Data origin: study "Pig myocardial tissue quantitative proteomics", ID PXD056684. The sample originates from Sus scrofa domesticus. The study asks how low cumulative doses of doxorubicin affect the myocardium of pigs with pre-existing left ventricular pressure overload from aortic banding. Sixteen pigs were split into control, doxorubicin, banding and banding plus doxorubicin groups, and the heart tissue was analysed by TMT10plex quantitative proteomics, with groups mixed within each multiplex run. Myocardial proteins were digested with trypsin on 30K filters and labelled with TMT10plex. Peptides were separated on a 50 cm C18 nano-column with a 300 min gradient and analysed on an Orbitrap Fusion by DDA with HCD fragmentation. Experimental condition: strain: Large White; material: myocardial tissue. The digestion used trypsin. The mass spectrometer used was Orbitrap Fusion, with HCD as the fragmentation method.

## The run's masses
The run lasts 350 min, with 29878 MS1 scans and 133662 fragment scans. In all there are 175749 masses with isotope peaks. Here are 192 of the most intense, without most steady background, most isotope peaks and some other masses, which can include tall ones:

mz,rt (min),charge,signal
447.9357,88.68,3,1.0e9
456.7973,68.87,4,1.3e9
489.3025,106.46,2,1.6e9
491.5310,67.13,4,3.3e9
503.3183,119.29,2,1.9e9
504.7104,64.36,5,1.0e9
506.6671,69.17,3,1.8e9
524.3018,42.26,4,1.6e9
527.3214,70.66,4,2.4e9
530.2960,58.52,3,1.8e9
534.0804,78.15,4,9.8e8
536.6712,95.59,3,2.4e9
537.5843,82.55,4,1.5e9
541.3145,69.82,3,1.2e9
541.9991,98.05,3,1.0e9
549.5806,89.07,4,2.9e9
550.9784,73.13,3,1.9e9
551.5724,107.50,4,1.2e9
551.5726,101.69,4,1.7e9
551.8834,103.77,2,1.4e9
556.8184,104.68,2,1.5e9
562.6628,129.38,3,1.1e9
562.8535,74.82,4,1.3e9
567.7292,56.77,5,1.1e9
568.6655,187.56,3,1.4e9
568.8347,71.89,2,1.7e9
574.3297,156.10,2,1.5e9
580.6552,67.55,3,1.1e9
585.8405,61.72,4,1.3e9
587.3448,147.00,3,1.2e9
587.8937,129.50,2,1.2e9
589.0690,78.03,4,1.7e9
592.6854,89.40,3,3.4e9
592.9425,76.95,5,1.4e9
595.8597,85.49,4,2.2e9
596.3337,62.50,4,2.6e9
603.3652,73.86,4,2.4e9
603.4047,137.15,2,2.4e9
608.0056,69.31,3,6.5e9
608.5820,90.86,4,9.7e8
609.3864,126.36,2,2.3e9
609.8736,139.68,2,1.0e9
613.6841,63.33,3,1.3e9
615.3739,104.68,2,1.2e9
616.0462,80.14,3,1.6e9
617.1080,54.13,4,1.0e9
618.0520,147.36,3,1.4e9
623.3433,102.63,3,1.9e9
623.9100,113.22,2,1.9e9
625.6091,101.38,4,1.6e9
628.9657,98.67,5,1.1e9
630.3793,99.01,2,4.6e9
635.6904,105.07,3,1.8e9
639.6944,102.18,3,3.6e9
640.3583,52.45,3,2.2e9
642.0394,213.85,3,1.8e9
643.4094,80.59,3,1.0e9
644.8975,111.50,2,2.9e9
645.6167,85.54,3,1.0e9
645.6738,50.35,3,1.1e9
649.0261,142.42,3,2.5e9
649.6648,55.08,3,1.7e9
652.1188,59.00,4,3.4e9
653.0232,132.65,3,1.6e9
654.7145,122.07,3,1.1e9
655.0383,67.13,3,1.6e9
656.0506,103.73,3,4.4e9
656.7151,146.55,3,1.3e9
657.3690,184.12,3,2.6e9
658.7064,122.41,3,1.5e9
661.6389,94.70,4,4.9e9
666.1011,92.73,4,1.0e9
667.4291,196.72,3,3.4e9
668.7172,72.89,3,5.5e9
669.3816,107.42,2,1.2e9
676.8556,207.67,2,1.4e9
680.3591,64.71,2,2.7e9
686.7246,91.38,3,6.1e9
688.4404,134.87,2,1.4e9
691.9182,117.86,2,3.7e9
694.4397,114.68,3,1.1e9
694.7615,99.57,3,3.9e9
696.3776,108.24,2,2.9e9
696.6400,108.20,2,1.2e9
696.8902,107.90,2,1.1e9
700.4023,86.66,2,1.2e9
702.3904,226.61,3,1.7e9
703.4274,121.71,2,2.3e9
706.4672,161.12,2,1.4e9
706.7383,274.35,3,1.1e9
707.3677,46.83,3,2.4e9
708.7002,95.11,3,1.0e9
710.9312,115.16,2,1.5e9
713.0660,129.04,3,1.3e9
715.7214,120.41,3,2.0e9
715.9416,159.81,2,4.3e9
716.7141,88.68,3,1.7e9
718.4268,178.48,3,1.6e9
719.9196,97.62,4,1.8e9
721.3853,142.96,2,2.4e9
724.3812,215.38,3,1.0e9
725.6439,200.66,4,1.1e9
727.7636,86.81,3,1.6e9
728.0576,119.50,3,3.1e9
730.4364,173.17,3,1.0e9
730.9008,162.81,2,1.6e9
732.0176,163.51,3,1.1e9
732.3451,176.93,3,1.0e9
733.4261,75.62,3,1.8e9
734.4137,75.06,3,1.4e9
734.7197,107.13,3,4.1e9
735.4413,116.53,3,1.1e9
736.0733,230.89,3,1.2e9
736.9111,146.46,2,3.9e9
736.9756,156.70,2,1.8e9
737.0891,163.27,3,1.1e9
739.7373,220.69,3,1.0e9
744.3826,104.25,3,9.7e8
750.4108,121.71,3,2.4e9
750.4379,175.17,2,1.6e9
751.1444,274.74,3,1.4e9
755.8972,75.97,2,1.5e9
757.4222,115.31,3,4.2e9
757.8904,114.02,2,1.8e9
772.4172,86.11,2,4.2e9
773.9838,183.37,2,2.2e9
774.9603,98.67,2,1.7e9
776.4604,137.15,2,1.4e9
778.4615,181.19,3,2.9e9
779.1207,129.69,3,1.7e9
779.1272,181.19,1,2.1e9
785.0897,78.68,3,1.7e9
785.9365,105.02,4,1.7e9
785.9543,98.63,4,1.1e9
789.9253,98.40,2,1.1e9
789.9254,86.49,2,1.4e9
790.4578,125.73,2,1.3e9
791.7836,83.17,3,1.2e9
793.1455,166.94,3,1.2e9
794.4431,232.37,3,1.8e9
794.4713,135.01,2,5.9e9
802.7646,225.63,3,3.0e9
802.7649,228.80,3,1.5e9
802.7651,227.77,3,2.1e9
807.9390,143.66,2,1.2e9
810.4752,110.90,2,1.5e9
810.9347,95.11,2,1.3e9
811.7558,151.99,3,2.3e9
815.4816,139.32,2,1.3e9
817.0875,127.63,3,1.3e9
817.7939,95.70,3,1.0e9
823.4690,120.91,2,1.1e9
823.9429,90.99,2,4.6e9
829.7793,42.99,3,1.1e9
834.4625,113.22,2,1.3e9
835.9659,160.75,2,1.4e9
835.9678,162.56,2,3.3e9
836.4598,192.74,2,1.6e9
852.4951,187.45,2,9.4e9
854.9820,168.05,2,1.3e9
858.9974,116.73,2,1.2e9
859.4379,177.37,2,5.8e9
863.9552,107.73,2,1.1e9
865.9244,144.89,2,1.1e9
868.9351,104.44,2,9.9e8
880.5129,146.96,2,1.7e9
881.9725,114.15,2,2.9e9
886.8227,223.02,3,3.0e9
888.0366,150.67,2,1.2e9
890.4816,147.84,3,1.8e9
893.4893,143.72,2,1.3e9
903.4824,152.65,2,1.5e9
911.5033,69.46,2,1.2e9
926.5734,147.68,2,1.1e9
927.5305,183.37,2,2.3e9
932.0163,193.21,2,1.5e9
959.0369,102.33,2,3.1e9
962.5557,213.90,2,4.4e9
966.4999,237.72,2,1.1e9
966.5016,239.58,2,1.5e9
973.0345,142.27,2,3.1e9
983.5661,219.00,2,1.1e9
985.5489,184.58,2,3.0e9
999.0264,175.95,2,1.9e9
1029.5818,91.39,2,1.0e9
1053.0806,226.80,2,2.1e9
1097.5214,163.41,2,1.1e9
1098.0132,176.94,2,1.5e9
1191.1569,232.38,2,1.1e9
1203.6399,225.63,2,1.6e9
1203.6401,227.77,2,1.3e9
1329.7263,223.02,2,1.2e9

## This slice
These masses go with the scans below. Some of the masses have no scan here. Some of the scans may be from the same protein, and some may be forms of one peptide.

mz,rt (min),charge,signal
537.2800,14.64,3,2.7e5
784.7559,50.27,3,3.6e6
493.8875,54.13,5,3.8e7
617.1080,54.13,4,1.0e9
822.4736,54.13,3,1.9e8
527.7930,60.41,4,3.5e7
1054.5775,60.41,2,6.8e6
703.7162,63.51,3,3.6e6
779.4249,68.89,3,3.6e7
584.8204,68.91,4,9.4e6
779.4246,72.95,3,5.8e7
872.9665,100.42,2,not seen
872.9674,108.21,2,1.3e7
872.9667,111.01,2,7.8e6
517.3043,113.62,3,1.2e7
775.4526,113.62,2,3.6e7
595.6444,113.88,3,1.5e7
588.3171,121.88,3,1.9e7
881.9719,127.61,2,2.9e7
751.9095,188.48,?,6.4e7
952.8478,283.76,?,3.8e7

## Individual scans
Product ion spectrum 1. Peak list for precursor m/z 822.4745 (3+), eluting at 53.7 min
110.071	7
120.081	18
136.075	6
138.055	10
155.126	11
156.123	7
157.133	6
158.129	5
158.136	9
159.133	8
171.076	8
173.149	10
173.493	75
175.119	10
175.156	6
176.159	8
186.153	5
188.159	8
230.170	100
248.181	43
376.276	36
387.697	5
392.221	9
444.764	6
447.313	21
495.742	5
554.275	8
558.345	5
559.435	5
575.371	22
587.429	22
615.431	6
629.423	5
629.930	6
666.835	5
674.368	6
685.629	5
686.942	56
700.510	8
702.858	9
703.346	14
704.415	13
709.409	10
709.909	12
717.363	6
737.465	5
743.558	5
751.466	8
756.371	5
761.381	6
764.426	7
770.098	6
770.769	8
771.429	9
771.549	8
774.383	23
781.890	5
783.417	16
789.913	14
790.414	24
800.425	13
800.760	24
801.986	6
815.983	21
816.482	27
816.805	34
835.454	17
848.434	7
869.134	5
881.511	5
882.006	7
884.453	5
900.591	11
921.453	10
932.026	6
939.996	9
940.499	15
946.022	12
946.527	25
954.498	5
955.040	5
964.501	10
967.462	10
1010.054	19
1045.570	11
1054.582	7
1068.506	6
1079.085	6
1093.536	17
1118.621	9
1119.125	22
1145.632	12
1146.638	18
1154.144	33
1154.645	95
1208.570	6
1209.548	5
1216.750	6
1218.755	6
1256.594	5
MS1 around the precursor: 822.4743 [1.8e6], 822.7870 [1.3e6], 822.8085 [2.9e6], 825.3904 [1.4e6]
Explained peaks: 376.276 (y1 +K[TMT6plex]), 447.313 (y2 +A), 575.371 (y3 +Q), 704.415 (y4 +E), 835.454 (y5 +M), 964.501 (y6 +E), 1093.536 (y7 +E), 1208.570 (y8 +D), 783.417 (y9++ +K[TMT6plex]), 939.996 (y12++ +LAE), 587.429 (b1 +[TMT6plex]-K[TMT6plex]), 700.510 (b2 +L), 771.549 (b3 +A), 900.591 (b4 +E), 629.423 (b5++ +K[TMT6plex]), 686.942 (b6++ +D), 751.466 (b7++ +E), 815.983 (b8++ +E), 881.511 (b9++ +M), 946.022 (b10++ +E), 1010.054 (b11++ +Q), 1045.570 (b12++ +A), 558.345 (y3-NH3), 559.435 (a1), 743.558 (a3), 816.805 (p-NH3+++), 230.170 (tag ion), 629.930 (b5++ isotope), 816.482 (b8++ isotope), 882.006 (b9++ isotope), 940.499 (y12++ isotope), 946.527 (b10++ isotope)
First choice: [TMT6plex]-K[TMT6plex]LAEK[TMT6plex]DEEMEQAK[TMT6plex] (confidence 0.99)
Source protein: Myosin-7 (MYH7, P79293)

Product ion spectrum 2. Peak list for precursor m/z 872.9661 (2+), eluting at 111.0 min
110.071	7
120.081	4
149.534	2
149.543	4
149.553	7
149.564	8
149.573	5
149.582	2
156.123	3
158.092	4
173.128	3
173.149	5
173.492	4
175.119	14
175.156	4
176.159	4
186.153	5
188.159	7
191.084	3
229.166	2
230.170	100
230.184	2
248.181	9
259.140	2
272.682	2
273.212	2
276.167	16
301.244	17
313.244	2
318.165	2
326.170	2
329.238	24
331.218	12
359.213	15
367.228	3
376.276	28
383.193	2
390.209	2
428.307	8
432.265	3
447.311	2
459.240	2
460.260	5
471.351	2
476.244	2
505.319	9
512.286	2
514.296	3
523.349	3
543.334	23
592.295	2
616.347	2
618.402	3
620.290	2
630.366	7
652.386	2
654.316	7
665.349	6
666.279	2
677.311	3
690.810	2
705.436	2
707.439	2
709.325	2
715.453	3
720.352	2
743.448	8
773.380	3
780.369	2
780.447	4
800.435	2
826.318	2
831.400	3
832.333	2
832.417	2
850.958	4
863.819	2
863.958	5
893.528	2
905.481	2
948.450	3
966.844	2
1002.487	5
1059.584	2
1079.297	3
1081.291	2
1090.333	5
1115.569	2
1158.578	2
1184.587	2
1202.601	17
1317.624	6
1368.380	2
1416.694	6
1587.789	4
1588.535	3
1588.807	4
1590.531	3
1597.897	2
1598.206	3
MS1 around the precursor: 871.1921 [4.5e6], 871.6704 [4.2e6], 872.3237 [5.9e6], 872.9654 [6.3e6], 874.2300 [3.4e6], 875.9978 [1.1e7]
Explained peaks: 175.119 (y1 +R), 276.167 (y2 +T), 476.244 (y4 +AE), 773.380 (y7 +SLD[Dehydrated]), 1002.487 (y9 +QT), 1115.569 (y10 +L), 1202.601 (y11 +S), 1317.624 (y12 +D), 1416.694 (y13 +V), 329.238 (b1 +[TMT6plex]-V), 428.307 (b2 +V), 543.334 (b3 +D), 630.366 (b4 +S), 743.448 (b5 +L), 1059.584 (b8 +QTS), 158.092 (y1-NH3), 259.140 (y2-NH3), 1184.587 (y11-H2O), 301.244 (a1), 715.453 (a5), 863.958 (p-H2O++), 230.170 (tag ion)
First choice: [TMT6plex]-VVDSLQTSLD[Dehydrated]AETR (confidence 0.85) / none of these (confidence 0.15)
Source protein: Myosin-7 (MYH7, P79293)

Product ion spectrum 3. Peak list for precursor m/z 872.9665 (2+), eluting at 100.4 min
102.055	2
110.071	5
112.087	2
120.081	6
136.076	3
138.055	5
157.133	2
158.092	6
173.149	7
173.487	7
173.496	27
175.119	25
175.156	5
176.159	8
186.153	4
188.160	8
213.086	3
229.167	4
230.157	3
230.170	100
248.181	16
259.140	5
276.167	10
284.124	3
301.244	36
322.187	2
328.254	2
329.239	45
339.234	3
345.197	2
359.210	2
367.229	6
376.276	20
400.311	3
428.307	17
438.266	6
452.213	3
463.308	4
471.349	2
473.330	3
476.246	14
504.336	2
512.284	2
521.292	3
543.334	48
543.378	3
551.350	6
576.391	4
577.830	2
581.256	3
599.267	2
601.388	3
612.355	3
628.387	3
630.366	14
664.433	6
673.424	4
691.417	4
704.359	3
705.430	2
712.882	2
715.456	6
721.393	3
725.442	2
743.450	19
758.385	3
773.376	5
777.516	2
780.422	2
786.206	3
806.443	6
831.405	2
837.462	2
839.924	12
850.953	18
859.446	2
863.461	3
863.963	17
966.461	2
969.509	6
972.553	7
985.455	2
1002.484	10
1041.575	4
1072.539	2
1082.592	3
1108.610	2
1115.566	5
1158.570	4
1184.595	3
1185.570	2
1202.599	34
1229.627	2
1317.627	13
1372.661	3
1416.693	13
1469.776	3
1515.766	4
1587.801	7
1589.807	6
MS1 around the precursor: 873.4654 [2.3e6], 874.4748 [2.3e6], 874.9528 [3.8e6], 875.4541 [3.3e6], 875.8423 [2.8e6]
The same precursor as scan 2, but 11 min earlier. A modification may sit on another residue here, which would move the fragments between the two sites. The peaks in common include scan 2's y2, y4, y7, y9, y10, y11, y12 and y13.
Explained peaks: 175.119 (y1 +R), 276.167 (y2 +T), 476.246 (y4 +AE), 704.359 (y6 +LD), 773.376 (y7 +S[Dehydrated]), 1002.484 (y9 +QT), 1115.566 (y10 +L), 1202.599 (y11 +S), 1317.627 (y12 +D), 1416.693 (y13 +V), 329.239 (b1 +[TMT6plex]-V), 428.307 (b2 +V), 543.334 (b3 +D), 630.366 (b4 +S), 743.450 (b5 +L), 972.553 (b7 +QT), 1041.575 (b8 +S[Dehydrated]), 1469.776 (b12), 158.092 (y1-NH3), 259.140 (y2-NH3), 985.455 (y9-NH3), 1184.595 (y11-H2O), 1185.570 (y11-NH3), 612.355 (b4-H2O), 725.442 (b5-H2O), 301.244 (a1), 400.311 (a2), 715.456 (a5), 863.963 (p-H2O++), 102.055 (imm E), 112.087 (imm R-NH3), 230.170 (tag ion)
First choice: [TMT6plex]-VVDSLQTS[Dehydrated]LDAETR (confidence 0.85) / [TMT6plex]-VVDSLQTSLD[Dehydrated]AETR (confidence 0.05)
The doubt is over which residue is modified.
Source protein: Myosin-7 (MYH7, P79293)

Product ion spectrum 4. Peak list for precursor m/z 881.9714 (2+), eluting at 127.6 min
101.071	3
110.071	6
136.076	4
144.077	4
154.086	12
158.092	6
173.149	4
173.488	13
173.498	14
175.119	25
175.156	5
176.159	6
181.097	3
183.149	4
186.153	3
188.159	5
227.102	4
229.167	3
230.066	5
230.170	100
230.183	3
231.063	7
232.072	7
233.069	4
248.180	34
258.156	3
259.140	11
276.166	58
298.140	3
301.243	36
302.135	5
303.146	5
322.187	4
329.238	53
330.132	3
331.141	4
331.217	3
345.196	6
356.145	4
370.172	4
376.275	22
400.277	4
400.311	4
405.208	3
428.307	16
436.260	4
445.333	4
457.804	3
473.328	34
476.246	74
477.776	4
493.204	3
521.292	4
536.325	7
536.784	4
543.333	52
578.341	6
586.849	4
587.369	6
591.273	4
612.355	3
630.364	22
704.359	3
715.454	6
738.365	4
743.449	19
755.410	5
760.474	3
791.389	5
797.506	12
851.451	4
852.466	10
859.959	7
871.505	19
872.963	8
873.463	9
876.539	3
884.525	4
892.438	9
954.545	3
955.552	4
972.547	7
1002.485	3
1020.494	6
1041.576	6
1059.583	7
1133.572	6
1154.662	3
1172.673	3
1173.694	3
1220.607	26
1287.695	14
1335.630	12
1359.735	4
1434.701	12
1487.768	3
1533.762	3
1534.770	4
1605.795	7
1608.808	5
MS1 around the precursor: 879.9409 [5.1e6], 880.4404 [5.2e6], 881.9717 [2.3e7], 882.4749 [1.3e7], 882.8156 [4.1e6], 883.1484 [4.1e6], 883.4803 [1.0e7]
Against scan 3, this peptide measures about 18.01 Da heavier. Recurring here: scan 3's b3, b4, b5, b7, y1, y2, y4 and y6. Shifted by that mass: that scan's b8 to 1059.583, b12 to 1487.768, y7 to 791.389, y9 to 1020.494, y10 to 1133.572.
Explained peaks: 175.119 (y1 +R), 276.166 (y2 +T), 405.208 (y3 +E), 476.246 (y4 +A), 591.273 (y5 +D), 704.359 (y6 +L), 791.389 (y7 +S), 892.438 (y8 +T), 1020.494 (y9 +Q), 1133.572 (y10 +L), 1220.607 (y11 +S), 1335.630 (y12 +D), 1434.701 (y13 +V), 329.238 (b1 +[TMT6plex]-V), 428.307 (b2 +V), 543.333 (b3 +D), 630.364 (b4 +S), 743.449 (b5 +L), 871.505 (b6 +Q), 972.547 (b7 +T), 1059.583 (b8 +S), 1172.673 (b9 +L), 1287.695 (b10 +D), 1487.768 (b12 +AE), 158.092 (y1-NH3), 258.156 (y2-H2O), 259.140 (y2-NH3), 1002.485 (y9-H2O), 612.355 (b4-H2O), 954.545 (b7-H2O), 1041.576 (b8-H2O), 1154.662 (b9-H2O), 301.243 (a1), 400.311 (a2), 715.454 (a5), 872.963 (p-H2O++), 873.463 (p-NH3++), 302.135 (internal VDS), 101.071 (imm Q), 230.170 (tag ion)
First choice: [TMT6plex]-VVDSLQTSLDAETR (confidence 0.99)
Source protein: Myosin-7 (MYH7, P79293)

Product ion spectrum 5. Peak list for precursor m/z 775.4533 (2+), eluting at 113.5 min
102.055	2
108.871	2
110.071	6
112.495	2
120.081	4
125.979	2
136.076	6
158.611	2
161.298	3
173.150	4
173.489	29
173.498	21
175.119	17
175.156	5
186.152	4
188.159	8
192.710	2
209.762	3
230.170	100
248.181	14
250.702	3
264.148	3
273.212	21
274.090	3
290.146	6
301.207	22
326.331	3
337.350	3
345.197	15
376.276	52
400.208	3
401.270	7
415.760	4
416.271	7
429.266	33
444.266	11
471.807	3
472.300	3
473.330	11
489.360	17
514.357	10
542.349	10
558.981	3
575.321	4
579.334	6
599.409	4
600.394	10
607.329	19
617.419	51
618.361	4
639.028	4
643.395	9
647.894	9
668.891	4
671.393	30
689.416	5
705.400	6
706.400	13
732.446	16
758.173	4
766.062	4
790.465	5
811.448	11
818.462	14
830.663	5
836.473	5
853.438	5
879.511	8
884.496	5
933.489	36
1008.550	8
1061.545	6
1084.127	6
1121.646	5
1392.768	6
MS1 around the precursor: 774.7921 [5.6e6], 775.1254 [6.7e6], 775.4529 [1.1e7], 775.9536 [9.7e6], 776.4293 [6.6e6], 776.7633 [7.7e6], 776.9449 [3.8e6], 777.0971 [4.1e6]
Explained peaks: 376.276 (y1 +K[TMT6plex]), 489.360 (y2 +I), 617.419 (y3 +Q), 732.446 (y4 +N[Deamidated]), 879.511 (y5 +F), 1008.550 (y6 +E), 1121.646 (y7 +L), 301.207 (b1 +[TMT6plex]-A), 429.266 (b2 +Q), 542.349 (b3 +L), 671.393 (b4 +E), 818.462 (b5 +F), 933.489 (b6 +N[Deamidated]), 1061.545 (b7 +Q), 599.409 (y3-H2O), 600.394 (y3-NH3), 273.212 (a1), 401.270 (a2), 514.357 (a3), 643.395 (a4), 790.465 (a5), 102.055 (imm E), 120.081 (imm F), 230.170 (tag ion)
First choice: [TMT6plex]-AQLEFN[Deamidated]QIK[TMT6plex] (confidence 0.99)
Source protein: Myosin-7 (MYH7, P79293)

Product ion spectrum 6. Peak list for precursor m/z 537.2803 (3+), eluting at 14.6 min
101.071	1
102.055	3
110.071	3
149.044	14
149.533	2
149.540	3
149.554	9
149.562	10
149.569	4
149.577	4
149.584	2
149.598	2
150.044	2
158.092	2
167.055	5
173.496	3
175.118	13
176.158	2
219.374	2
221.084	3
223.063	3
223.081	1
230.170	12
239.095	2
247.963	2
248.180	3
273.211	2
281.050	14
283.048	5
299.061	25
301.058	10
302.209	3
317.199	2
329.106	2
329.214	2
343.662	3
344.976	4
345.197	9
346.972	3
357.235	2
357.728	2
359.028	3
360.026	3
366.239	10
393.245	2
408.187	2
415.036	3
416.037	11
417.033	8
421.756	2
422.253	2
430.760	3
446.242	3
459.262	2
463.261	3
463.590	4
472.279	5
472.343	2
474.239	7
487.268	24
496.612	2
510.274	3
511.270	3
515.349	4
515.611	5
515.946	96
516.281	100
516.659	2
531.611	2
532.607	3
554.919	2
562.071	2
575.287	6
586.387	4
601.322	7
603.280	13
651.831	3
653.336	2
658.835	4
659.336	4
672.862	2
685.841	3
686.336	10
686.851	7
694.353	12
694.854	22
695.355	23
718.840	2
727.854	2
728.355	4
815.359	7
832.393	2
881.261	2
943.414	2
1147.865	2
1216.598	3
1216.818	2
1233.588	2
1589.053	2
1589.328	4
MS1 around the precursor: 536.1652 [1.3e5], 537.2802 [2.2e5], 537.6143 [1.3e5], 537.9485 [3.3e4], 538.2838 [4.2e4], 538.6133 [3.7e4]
Explained peaks: 175.118 (y1 +R), 302.209 (y3++ +AK[TMT6plex]), 366.239 (y4++ +Q), 430.760 (y5++ +E), 345.197 (b1 +[TMT6plex]-D), 474.239 (b2 +E), 603.280 (b3 +E), 158.092 (y1-NH3), 515.349 (y2-NH3), 586.387 (y3-NH3), 357.728 (y4-NH3++), 421.756 (y5-H2O++), 815.359 (b5-CH4SO), 943.414 (b6-CH4SO), 317.199 (a1), 446.242 (a2), 575.287 (a3), 515.946 (p-CH4SO+++), 101.071 (imm Q), 102.055 (imm E), 230.170 (tag ion), 516.281 (p-CH4SO+++ isotope)
First choice: [TMT6plex]-DEEM[Oxidation]EQAK[TMT6plex]R (confidence 0.90)
Source protein: Myosin-7 (MYH7, P79293)

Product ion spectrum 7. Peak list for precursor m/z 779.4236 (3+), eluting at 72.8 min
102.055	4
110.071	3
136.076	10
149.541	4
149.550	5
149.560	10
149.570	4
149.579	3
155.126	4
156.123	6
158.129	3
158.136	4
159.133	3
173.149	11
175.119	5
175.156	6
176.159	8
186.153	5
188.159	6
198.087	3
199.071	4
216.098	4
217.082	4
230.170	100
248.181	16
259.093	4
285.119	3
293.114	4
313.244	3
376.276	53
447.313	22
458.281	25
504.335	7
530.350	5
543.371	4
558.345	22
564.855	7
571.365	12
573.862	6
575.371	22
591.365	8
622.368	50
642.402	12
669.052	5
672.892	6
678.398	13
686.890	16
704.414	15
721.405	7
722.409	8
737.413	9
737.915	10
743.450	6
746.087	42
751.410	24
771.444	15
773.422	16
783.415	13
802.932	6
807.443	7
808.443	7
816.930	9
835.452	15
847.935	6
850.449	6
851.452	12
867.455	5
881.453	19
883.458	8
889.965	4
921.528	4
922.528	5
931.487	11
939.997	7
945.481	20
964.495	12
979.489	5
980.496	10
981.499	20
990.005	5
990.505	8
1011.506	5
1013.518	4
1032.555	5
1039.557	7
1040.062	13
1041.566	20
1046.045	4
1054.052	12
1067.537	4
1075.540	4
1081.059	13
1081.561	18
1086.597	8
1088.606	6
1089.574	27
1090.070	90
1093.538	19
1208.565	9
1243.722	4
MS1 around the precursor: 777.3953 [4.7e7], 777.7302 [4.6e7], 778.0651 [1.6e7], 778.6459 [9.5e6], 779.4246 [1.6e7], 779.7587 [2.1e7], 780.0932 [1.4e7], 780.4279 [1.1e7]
Relative to scan 1, the neutral mass is about 129.15 Da lighter. Shared peaks include that scan's y3, y4, y5, y6, y7, y8, y9++ and y12++. Moved by the same mass, divided by the ion's charge: that scan's b1 to 458.281, b2 to 571.365, b3 to 642.402, b4 to 771.444, b5++ to 564.855.
Explained peaks: 376.276 (y1 +K[TMT6plex]), 447.313 (y2 +A), 575.371 (y3 +Q), 704.414 (y4 +E), 835.452 (y5 +M), 964.495 (y6 +E), 1093.538 (y7 +E), 1208.565 (y8 +D), 783.415 (y9++ +K[TMT6plex]), 847.935 (y10++ +E), 883.458 (y11++ +A), 939.997 (y12++ +L), 458.281 (b1 +[TMT6plex]-K[Succinyl]), 571.365 (b2 +L), 642.402 (b3 +A), 771.444 (b4 +E), 564.855 (b5++ +K[TMT6plex]), 1243.722 (b6 +D), 622.368 (b6++), 686.890 (b7++ +E), 751.410 (b8++ +E), 816.930 (b9++ +M), 881.453 (b10++ +E), 945.481 (b11++ +Q), 558.345 (y3-NH3), 931.487 (y12-NH3++), 543.371 (a2), 743.450 (a4), 773.422 (p-H2O+++), 102.055 (imm E), 230.170 (tag ion)
First choice: [TMT6plex]-K[Succinyl]LAEK[TMT6plex]DEEMEQAK[TMT6plex] (confidence 0.90)
Source protein: Myosin-7 (MYH7, P79293)

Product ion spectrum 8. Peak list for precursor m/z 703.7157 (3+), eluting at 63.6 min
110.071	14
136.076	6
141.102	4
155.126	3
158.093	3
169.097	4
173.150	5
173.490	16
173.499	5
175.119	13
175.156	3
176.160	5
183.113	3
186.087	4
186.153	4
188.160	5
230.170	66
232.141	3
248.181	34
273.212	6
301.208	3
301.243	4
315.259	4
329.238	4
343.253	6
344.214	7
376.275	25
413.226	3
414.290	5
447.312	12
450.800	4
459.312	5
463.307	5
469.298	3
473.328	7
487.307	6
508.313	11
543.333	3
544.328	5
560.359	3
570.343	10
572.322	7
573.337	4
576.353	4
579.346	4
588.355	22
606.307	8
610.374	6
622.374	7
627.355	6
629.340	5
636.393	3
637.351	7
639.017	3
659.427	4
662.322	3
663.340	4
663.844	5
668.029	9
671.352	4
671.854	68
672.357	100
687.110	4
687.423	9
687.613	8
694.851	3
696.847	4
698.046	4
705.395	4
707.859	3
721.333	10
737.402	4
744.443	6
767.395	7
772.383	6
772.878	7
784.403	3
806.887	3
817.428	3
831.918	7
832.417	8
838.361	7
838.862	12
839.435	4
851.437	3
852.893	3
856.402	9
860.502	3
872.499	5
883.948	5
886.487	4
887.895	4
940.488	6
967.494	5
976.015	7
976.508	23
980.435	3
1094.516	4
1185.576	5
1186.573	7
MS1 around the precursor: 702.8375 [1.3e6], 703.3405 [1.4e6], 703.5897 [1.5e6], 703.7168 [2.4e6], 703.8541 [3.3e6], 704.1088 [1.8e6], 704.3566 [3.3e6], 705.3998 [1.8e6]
Compared with scan 1, the neutral mass is about 356.28 Da lighter. The peaks in common include scan 1's y1 and y2. Moved by the same mass, divided by the ion's charge: that scan's b11++ to 831.918 (b10++ here).
Explained peaks: 376.275 (y1 +K[TMT6plex]), 447.312 (y2 +A), 576.353 (y3 +Q[Deamidated]), 705.395 (y4 +E), 1094.516 (y7 +EEM), 883.948 (y11++), 343.253 (b1 +[TMT6plex]-L), 414.290 (b2 +A), 543.333 (b3 +E), 450.800 (b4++ +K[TMT6plex]), 508.313 (b5++ +D), 637.351 (b7++ +EE), 767.395 (b9++ +ME), 831.918 (b10++ +Q[Deamidated]), 315.259 (a1), 698.046 (p-NH3+++), 230.170 (tag ion), 832.417 (b10++ isotope)
First choice: [TMT6plex]-LAEK[TMT6plex]DEEMEQ[Deamidated]AK[TMT6plex] (confidence 0.90)
Source protein: Myosin-7 (MYH7, P79293)

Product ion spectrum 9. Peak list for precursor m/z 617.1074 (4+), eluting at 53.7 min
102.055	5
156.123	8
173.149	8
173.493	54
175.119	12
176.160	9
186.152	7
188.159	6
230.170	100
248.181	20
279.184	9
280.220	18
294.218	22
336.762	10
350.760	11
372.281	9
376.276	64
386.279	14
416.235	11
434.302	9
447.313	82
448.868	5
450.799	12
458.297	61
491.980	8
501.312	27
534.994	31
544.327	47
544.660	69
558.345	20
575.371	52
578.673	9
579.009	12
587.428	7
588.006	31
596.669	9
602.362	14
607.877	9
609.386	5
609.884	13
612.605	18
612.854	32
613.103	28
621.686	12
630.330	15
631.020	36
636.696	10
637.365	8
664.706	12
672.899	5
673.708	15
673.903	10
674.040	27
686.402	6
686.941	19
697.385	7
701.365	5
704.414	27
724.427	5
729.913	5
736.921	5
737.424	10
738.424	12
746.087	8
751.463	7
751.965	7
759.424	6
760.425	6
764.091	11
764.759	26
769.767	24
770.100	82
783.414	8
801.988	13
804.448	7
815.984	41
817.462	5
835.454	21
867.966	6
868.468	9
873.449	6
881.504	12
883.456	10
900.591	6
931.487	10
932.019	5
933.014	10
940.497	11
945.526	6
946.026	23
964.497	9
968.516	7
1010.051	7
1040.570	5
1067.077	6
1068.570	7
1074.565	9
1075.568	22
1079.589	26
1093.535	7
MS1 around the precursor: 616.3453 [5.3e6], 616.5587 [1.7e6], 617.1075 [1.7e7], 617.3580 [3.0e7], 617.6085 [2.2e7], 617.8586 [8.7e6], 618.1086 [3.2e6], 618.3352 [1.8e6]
Same neutral mass as scan 1, at another charge and at about the same time. The peaks in common include that scan's y1, y2, y3, y4, y5, y6, y7 and y9++.
Explained peaks: 376.276 (y1 +K[TMT6plex]), 447.313 (y2 +A), 575.371 (y3 +Q), 704.414 (y4 +E), 835.454 (y5 +M), 964.497 (y6 +E), 1093.535 (y7 +E), 783.414 (y9++ +K[TMT6plex]D), 883.456 (y11++ +AE), 587.428 (b1 +[TMT6plex]-K[TMT6plex]), 294.218 (b1++), 350.760 (b2++ +L), 386.279 (b3++ +A), 900.591 (b4 +E), 450.799 (b4++), 686.941 (b6++ +K[TMT6plex]D), 458.297 (b6+++), 751.463 (b7++ +E), 501.312 (b7+++), 815.984 (b8++ +E), 544.327 (b8+++), 881.504 (b9++ +M), 588.006 (b9+++), 946.026 (b10++ +E), 631.020 (b10+++), 1010.051 (b11++ +Q), 673.708 (b11+++), 697.385 (b12+++ +A), 558.345 (y3-NH3), 686.402 (y4-H2O), 931.487 (y12-NH3++), 612.605 (p-H2O++++), 612.854 (p-NH3++++), 102.055 (imm E), 230.170 (tag ion), 544.660 (b8+++ isotope), 613.103 (p-NH3++++ isotope), 674.040 (b11+++ isotope), 751.965 (b7++ isotope)
First choice: [TMT6plex]-K[TMT6plex]LAEK[TMT6plex]DEEMEQAK[TMT6plex] (confidence 0.99)
Source protein: Myosin-7 (MYH7, P79293)
Apparently also in the isolation window: [TMT6plex]-ADVDAATLAR (2+), giving 175.119 (y1), 416.235 (b2), 602.362 (y6), 630.330 (b4), 701.365 (b5), 873.449 (b7)

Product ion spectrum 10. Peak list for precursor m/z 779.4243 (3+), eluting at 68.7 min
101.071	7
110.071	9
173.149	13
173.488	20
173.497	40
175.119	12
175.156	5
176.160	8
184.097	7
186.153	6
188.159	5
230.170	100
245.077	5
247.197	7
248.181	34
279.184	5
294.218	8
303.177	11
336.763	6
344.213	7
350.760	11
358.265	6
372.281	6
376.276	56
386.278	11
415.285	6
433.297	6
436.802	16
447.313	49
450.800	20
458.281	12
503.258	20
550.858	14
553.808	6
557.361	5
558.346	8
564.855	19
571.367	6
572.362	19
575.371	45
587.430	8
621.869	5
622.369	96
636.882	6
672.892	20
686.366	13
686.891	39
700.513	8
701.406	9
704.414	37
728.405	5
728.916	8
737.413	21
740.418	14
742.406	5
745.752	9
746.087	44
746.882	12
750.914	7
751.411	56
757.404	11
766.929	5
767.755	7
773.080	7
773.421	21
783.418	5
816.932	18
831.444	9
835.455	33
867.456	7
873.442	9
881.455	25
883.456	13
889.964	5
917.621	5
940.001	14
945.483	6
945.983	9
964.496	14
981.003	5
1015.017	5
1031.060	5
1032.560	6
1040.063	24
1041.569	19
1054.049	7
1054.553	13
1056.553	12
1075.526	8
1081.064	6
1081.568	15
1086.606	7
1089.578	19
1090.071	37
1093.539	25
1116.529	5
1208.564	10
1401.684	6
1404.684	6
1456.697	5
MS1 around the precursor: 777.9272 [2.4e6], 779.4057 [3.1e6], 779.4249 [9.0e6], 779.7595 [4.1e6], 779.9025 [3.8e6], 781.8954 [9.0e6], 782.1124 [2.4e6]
Same precursor as scan 7, but 4 min earlier. A modification may sit on another residue here, which would move the fragments between the two sites. The peaks in common include scan 7's y1, y2, y3, y4, y5, y6, y7 and y8.
Explained peaks: 376.276 (y1 +K[TMT6plex]), 447.313 (y2 +A), 575.371 (y3 +Q), 704.414 (y4 +E), 835.455 (y5 +M), 964.496 (y6 +E), 1093.539 (y7 +E), 1208.564 (y8 +D), 587.430 (b1 +[TMT6plex]-K[TMT6plex]), 294.218 (b1++), 700.513 (b2 +L), 350.760 (b2++), 386.278 (b3++ +A), 450.800 (b4++ +E), 564.855 (b5++ +K[Succinyl]), 622.369 (b6++ +D), 686.891 (b7++ +E), 751.411 (b8++ +E), 816.932 (b9++ +M), 881.455 (b10++ +E), 945.483 (b11++ +Q), 981.003 (b12++ +A), 358.265 (y1-H2O), 557.361 (y3-H2O), 558.346 (y3-NH3), 1075.526 (y7-H2O), 742.406 (b8-H2O++), 773.421 (p-H2O+++), 245.077 (internal DE), 101.071 (imm Q), 230.170 (tag ion), 945.983 (b11++ isotope)
First choice: [TMT6plex]-K[TMT6plex]LAEK[Succinyl]DEEMEQAK[TMT6plex] (confidence 0.90)
Source protein: Myosin-7 (MYH7, P79293)

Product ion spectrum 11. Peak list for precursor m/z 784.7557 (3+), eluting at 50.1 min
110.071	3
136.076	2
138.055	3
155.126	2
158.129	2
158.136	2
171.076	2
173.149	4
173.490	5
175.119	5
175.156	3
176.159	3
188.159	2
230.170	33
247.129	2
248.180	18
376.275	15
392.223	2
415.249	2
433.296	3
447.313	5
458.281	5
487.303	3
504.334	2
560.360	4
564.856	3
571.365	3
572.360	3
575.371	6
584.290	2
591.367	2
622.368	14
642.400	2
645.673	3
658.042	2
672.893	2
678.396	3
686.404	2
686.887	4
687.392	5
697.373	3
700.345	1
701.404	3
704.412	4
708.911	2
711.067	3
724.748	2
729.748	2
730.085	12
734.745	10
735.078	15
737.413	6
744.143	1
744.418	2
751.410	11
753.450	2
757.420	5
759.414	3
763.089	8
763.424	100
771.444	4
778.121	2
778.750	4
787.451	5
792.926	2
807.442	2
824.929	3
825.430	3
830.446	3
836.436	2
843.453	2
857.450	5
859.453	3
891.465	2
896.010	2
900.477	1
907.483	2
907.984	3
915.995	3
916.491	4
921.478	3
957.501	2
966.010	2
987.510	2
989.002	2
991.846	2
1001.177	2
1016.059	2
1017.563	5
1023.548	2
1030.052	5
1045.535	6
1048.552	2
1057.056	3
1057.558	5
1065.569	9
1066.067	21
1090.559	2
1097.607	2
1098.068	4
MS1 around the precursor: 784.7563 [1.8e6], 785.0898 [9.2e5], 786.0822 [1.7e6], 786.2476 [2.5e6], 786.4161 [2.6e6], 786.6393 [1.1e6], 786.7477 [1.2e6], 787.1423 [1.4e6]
Compared with scan 10, this peptide measures about 15.99 Da heavier. Shared peaks include that scan's b5++, b6++, b7++, b8++, y1, y2, y3 and y4. Shifted by that mass, divided by the ion's charge: that scan's b9++ to 824.929, b12++ to 989.002.
Explained peaks: 376.275 (y1 +K[TMT6plex]), 447.313 (y2 +A), 575.371 (y3 +Q), 704.412 (y4 +E), 458.281 (b1 +[TMT6plex]-K[Succinyl]), 571.365 (b2 +L), 642.400 (b3 +A), 771.444 (b4 +E), 564.856 (b5++ +K[TMT6plex]), 622.368 (b6++ +D), 686.887 (b7++ +E), 751.410 (b8++ +E), 824.929 (b9++ +M[Oxidation]), 989.002 (b12++ +EQA), 686.404 (y4-H2O), 687.392 (y4-NH3), 787.451 (y5-CH4SO), 916.491 (y6-CH4SO), 1045.535 (y7-CH4SO), 763.424 (p-CH4SO+++), 778.750 (p-H2O+++), 230.170 (tag ion), 825.430 (b9++ isotope)
First choice: [TMT6plex]-K[Succinyl]LAEK[TMT6plex]DEEM[Oxidation]EQAK[TMT6plex] (confidence 0.90)
Source protein: Myosin-7 (MYH7, P79293)

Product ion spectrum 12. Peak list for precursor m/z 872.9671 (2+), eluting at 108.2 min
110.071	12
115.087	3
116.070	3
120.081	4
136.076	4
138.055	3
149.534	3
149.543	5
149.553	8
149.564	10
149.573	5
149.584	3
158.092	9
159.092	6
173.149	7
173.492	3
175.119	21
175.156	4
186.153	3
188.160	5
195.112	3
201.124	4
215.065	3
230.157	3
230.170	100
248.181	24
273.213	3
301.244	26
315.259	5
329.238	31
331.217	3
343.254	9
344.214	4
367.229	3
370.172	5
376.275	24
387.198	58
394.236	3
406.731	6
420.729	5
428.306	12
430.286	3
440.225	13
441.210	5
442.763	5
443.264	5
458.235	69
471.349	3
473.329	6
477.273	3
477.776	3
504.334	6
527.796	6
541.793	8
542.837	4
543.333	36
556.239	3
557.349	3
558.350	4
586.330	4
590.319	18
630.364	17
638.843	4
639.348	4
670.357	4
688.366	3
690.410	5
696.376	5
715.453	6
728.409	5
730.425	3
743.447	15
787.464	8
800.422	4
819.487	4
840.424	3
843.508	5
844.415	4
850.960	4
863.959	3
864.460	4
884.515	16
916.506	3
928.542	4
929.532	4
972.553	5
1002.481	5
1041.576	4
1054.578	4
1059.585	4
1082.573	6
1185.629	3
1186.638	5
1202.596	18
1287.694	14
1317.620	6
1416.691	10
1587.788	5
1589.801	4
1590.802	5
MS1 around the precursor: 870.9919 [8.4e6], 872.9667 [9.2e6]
Same precursor as scan 3, but 8 min later. A modification may sit on another residue here, which would move the fragments between the two sites. Recurring here: that scan's b4, b5, b7, y1, y9, y11, y12 and y13.
Explained peaks: 175.119 (y1 +R), 387.198 (y3 +E[Dehydrated]T), 458.235 (y4 +A), 1002.481 (y9), 1202.596 (y11 +SL), 1317.620 (y12 +D), 1416.691 (y13 +V), 329.238 (b1 +[TMT6plex]-V), 428.306 (b2 +V), 543.333 (b3 +D), 630.364 (b4 +S), 743.447 (b5 +L), 972.553 (b7 +QT), 1059.585 (b8 +S), 1287.694 (b10 +LD), 158.092 (y1-NH3), 370.172 (y3-NH3), 440.225 (y4-H2O), 441.210 (y4-NH3), 556.239 (y5-NH3), 1041.576 (b8-H2O), 301.244 (a1), 715.453 (a5), 863.959 (p-H2O++), 864.460 (p-NH3++), 201.124 (internal SL), 230.170 (tag ion)
First choice: [TMT6plex]-VVDSLQTSLDAE[Dehydrated]TR (confidence 0.85) / none of these (confidence 0.15)
Source protein: Myosin-7 (MYH7, P79293)

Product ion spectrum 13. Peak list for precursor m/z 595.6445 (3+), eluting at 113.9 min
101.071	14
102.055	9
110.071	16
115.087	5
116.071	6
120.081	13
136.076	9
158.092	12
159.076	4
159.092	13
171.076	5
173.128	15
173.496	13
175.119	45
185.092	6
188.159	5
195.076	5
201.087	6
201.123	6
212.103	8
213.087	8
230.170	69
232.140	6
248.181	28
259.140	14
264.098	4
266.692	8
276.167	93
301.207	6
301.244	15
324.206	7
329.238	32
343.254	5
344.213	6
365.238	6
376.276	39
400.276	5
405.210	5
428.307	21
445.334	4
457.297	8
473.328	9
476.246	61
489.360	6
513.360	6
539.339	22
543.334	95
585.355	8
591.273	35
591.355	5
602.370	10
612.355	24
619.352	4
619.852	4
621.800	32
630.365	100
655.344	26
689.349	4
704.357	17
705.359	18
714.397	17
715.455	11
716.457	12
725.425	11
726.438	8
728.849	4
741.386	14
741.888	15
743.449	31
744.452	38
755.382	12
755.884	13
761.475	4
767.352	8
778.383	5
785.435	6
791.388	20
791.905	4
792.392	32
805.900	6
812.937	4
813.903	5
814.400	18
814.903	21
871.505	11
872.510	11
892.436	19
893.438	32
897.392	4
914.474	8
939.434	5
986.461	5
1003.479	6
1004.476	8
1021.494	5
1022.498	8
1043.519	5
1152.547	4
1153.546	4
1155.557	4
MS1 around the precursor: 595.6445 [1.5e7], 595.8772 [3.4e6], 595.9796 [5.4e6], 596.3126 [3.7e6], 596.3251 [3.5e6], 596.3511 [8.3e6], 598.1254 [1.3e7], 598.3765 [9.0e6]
Explained peaks: nothing assigned
First choice: none found

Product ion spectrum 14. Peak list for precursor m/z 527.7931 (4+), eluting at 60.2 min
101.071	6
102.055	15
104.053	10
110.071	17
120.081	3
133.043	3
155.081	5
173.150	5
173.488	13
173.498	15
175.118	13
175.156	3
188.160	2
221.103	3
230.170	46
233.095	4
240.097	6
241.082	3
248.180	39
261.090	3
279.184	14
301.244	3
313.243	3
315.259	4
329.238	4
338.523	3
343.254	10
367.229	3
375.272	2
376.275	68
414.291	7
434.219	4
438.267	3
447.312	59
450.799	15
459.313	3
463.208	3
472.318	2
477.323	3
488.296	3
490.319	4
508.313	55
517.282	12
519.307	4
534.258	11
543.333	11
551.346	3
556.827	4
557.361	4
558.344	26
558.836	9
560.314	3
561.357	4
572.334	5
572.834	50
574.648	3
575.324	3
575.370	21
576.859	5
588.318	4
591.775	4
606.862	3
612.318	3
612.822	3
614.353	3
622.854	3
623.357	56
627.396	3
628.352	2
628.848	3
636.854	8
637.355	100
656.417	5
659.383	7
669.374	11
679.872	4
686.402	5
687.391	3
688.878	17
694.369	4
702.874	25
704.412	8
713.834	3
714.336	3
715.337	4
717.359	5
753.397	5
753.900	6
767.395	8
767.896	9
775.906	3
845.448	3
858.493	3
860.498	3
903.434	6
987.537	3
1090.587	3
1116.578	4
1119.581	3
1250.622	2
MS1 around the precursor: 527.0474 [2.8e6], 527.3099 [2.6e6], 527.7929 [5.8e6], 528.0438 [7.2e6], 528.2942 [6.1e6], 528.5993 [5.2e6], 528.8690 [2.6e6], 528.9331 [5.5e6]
Relative to scan 8, this peptide measures about 0.98 Da lighter. Shared peaks include scan 8's b2, b3, b4++, b5++, b7++, b9++, y1 and y2. Moved by the same mass: scan 8's y3 to 575.370, y4 to 704.412.
Explained peaks: 376.275 (y1 +K[TMT6plex]), 447.312 (y2 +A), 575.370 (y3 +Q), 704.412 (y4 +E), 343.254 (b1 +[TMT6plex]-L), 414.291 (b2 +A), 543.333 (b3 +E), 450.799 (b4++ +K[TMT6plex]), 508.313 (b5++ +D), 572.834 (b6++ +E), 637.355 (b7++ +E), 702.874 (b8++ +M), 767.395 (b9++ +E), 557.361 (y3-H2O), 558.344 (y3-NH3), 686.402 (y4-H2O), 687.391 (y4-NH3), 628.352 (b7-H2O++), 315.259 (a1), 233.095 (internal EM-CO), 261.090 (internal EM), 101.071 (imm Q), 102.055 (imm E), 104.053 (imm M), 230.170 (tag ion), 628.848 (b7-H2O++ isotope), 767.896 (b9++ isotope)
First choice: [TMT6plex]-LAEK[TMT6plex]DEEMEQAK[TMT6plex] (confidence 0.99)
Source protein: Myosin-7 (MYH7, P79293)

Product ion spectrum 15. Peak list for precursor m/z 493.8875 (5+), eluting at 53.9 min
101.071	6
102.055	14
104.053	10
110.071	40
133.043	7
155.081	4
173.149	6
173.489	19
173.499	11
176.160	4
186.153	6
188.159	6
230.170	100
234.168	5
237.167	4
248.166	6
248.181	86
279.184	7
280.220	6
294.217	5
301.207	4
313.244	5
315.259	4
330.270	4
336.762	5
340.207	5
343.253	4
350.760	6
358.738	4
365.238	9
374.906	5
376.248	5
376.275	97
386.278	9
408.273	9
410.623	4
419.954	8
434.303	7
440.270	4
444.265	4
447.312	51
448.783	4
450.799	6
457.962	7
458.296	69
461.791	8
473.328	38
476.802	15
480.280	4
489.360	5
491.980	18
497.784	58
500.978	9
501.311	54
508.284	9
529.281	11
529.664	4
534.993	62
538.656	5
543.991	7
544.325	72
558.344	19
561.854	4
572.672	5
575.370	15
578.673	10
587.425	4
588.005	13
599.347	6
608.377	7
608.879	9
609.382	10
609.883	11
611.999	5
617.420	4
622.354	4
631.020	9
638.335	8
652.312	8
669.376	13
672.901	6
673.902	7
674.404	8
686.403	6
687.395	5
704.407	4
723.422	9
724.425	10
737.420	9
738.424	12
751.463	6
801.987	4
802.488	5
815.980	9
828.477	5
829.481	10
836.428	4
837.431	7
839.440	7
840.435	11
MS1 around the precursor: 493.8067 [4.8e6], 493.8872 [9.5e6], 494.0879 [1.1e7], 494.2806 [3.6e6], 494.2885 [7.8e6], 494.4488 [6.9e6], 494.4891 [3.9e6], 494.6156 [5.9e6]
Same neutral mass as scan 1, at another charge and at about the same time. Shared peaks include scan 1's b1, b7++, b8++, y1, y2, y3 and y4.
Explained peaks: 376.275 (y1 +K[TMT6plex]), 447.312 (y2 +A), 575.370 (y3 +Q), 704.407 (y4 +E), 587.425 (b1 +[TMT6plex]-K[TMT6plex]), 294.217 (b1++), 350.760 (b2++ +L), 386.278 (b3++ +A), 450.799 (b4++ +E), 419.954 (b5+++ +K[TMT6plex]), 458.296 (b6+++ +D), 751.463 (b7++ +E), 501.311 (b7+++), 815.980 (b8++ +E), 544.325 (b8+++), 588.005 (b9+++ +M), 631.020 (b10+++ +E), 558.344 (y3-NH3), 686.403 (y4-H2O), 101.071 (imm Q), 102.055 (imm E), 104.053 (imm M), 230.170 (tag ion)
First choice: [TMT6plex]-K[TMT6plex]LAEK[TMT6plex]DEEMEQAK[TMT6plex] (confidence 0.99)
Source protein: Myosin-7 (MYH7, P79293)

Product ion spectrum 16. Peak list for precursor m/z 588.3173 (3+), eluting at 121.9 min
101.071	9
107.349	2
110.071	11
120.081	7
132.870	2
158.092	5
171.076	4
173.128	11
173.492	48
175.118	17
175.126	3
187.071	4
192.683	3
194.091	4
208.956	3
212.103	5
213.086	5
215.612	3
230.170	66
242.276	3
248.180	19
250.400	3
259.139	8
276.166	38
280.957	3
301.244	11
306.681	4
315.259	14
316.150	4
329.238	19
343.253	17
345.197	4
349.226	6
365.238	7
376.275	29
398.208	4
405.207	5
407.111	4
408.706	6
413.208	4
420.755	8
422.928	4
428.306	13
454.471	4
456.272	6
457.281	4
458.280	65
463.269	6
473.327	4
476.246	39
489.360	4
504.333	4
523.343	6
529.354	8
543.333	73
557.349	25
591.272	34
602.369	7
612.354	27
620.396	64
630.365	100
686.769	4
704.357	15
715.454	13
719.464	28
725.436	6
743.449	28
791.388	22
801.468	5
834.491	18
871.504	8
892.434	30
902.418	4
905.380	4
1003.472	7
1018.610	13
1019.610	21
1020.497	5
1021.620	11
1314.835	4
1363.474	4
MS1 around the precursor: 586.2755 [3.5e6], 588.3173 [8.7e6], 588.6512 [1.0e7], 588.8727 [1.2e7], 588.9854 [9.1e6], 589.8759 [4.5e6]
Same neutral mass as scan 4, in a different charge state, but 6 min earlier. Shared peaks include that scan's y2, y3, y4, y5, y6, y7, y8 and y9.
Explained peaks: 175.118 (y1 +R), 276.166 (y2 +T), 405.207 (y3 +E), 476.246 (y4 +A), 591.272 (y5 +D), 704.357 (y6 +L), 791.388 (y7 +S), 892.434 (y8 +T), 1020.497 (y9 +Q), 329.238 (b1 +[TMT6plex]-V), 428.306 (b2 +V), 543.333 (b3 +D), 630.365 (b4 +S), 743.449 (b5 +L), 871.504 (b6 +Q), 158.092 (y1-NH3), 259.139 (y2-NH3), 1003.472 (y9-NH3), 612.354 (b4-H2O), 725.436 (b5-H2O), 301.244 (a1), 602.369 (a4), 715.454 (a5), 187.071 (internal DA), 316.150 (internal DSL), 101.071 (imm Q), 230.170 (tag ion)
First choice: [TMT6plex]-VVDSLQTSLDAETR (confidence 0.99)
Source protein: Myosin-7 (MYH7, P79293)

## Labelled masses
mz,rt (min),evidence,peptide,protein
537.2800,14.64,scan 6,[TMT6plex]-DEEM[Oxidation]EQAK[TMT6plex]R,MYH7
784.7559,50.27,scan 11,[TMT6plex]-K[Succinyl]LAEK[TMT6plex]DEEM[Oxidation]EQAK[TMT6plex],MYH7
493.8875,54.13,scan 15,[TMT6plex]-K[TMT6plex]LAEK[TMT6plex]DEEMEQAK[TMT6plex],MYH7
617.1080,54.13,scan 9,[TMT6plex]-K[TMT6plex]LAEK[TMT6plex]DEEMEQAK[TMT6plex],MYH7
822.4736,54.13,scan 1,[TMT6plex]-K[TMT6plex]LAEK[TMT6plex]DEEMEQAK[TMT6plex],MYH7
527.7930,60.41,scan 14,[TMT6plex]-LAEK[TMT6plex]DEEMEQAK[TMT6plex],MYH7
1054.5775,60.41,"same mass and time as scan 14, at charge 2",[TMT6plex]-LAEK[TMT6plex]DEEMEQAK[TMT6plex],MYH7
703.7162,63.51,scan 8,[TMT6plex]-LAEK[TMT6plex]DEEMEQ[Deamidated]AK[TMT6plex],MYH7
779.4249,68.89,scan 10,[TMT6plex]-K[TMT6plex]LAEK[Succinyl]DEEMEQAK[TMT6plex],MYH7
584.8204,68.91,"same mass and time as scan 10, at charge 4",[TMT6plex]-K[TMT6plex]LAEK[Succinyl]DEEMEQAK[TMT6plex],MYH7
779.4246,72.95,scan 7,[TMT6plex]-K[Succinyl]LAEK[TMT6plex]DEEMEQAK[TMT6plex],MYH7
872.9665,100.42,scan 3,[TMT6plex]-VVDSLQTS[Dehydrated]LDAETR (site uncertain),MYH7
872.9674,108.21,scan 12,[TMT6plex]-VVDSLQTSLDAE[Dehydrated]TR,MYH7
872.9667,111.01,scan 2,[TMT6plex]-VVDSLQTSLD[Dehydrated]AETR,MYH7
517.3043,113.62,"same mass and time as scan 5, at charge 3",[TMT6plex]-AQLEFN[Deamidated]QIK[TMT6plex],MYH7
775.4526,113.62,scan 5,[TMT6plex]-AQLEFN[Deamidated]QIK[TMT6plex],MYH7
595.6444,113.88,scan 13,unknown,-
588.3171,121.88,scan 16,[TMT6plex]-VVDSLQTSLDAETR,MYH7
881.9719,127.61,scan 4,[TMT6plex]-VVDSLQTSLDAETR,MYH7
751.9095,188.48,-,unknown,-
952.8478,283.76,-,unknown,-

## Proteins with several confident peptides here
- Scans 1, 2, 3, 4, 5, 6, 7, 8, 9, 10, 11, 12, 14, 15 and 16: 5 peptides of Myosin-7 (MYH7, P79293). These scans cover residues 1561-1569, 1575-1588 and 1593-1606 of its 1935 residues.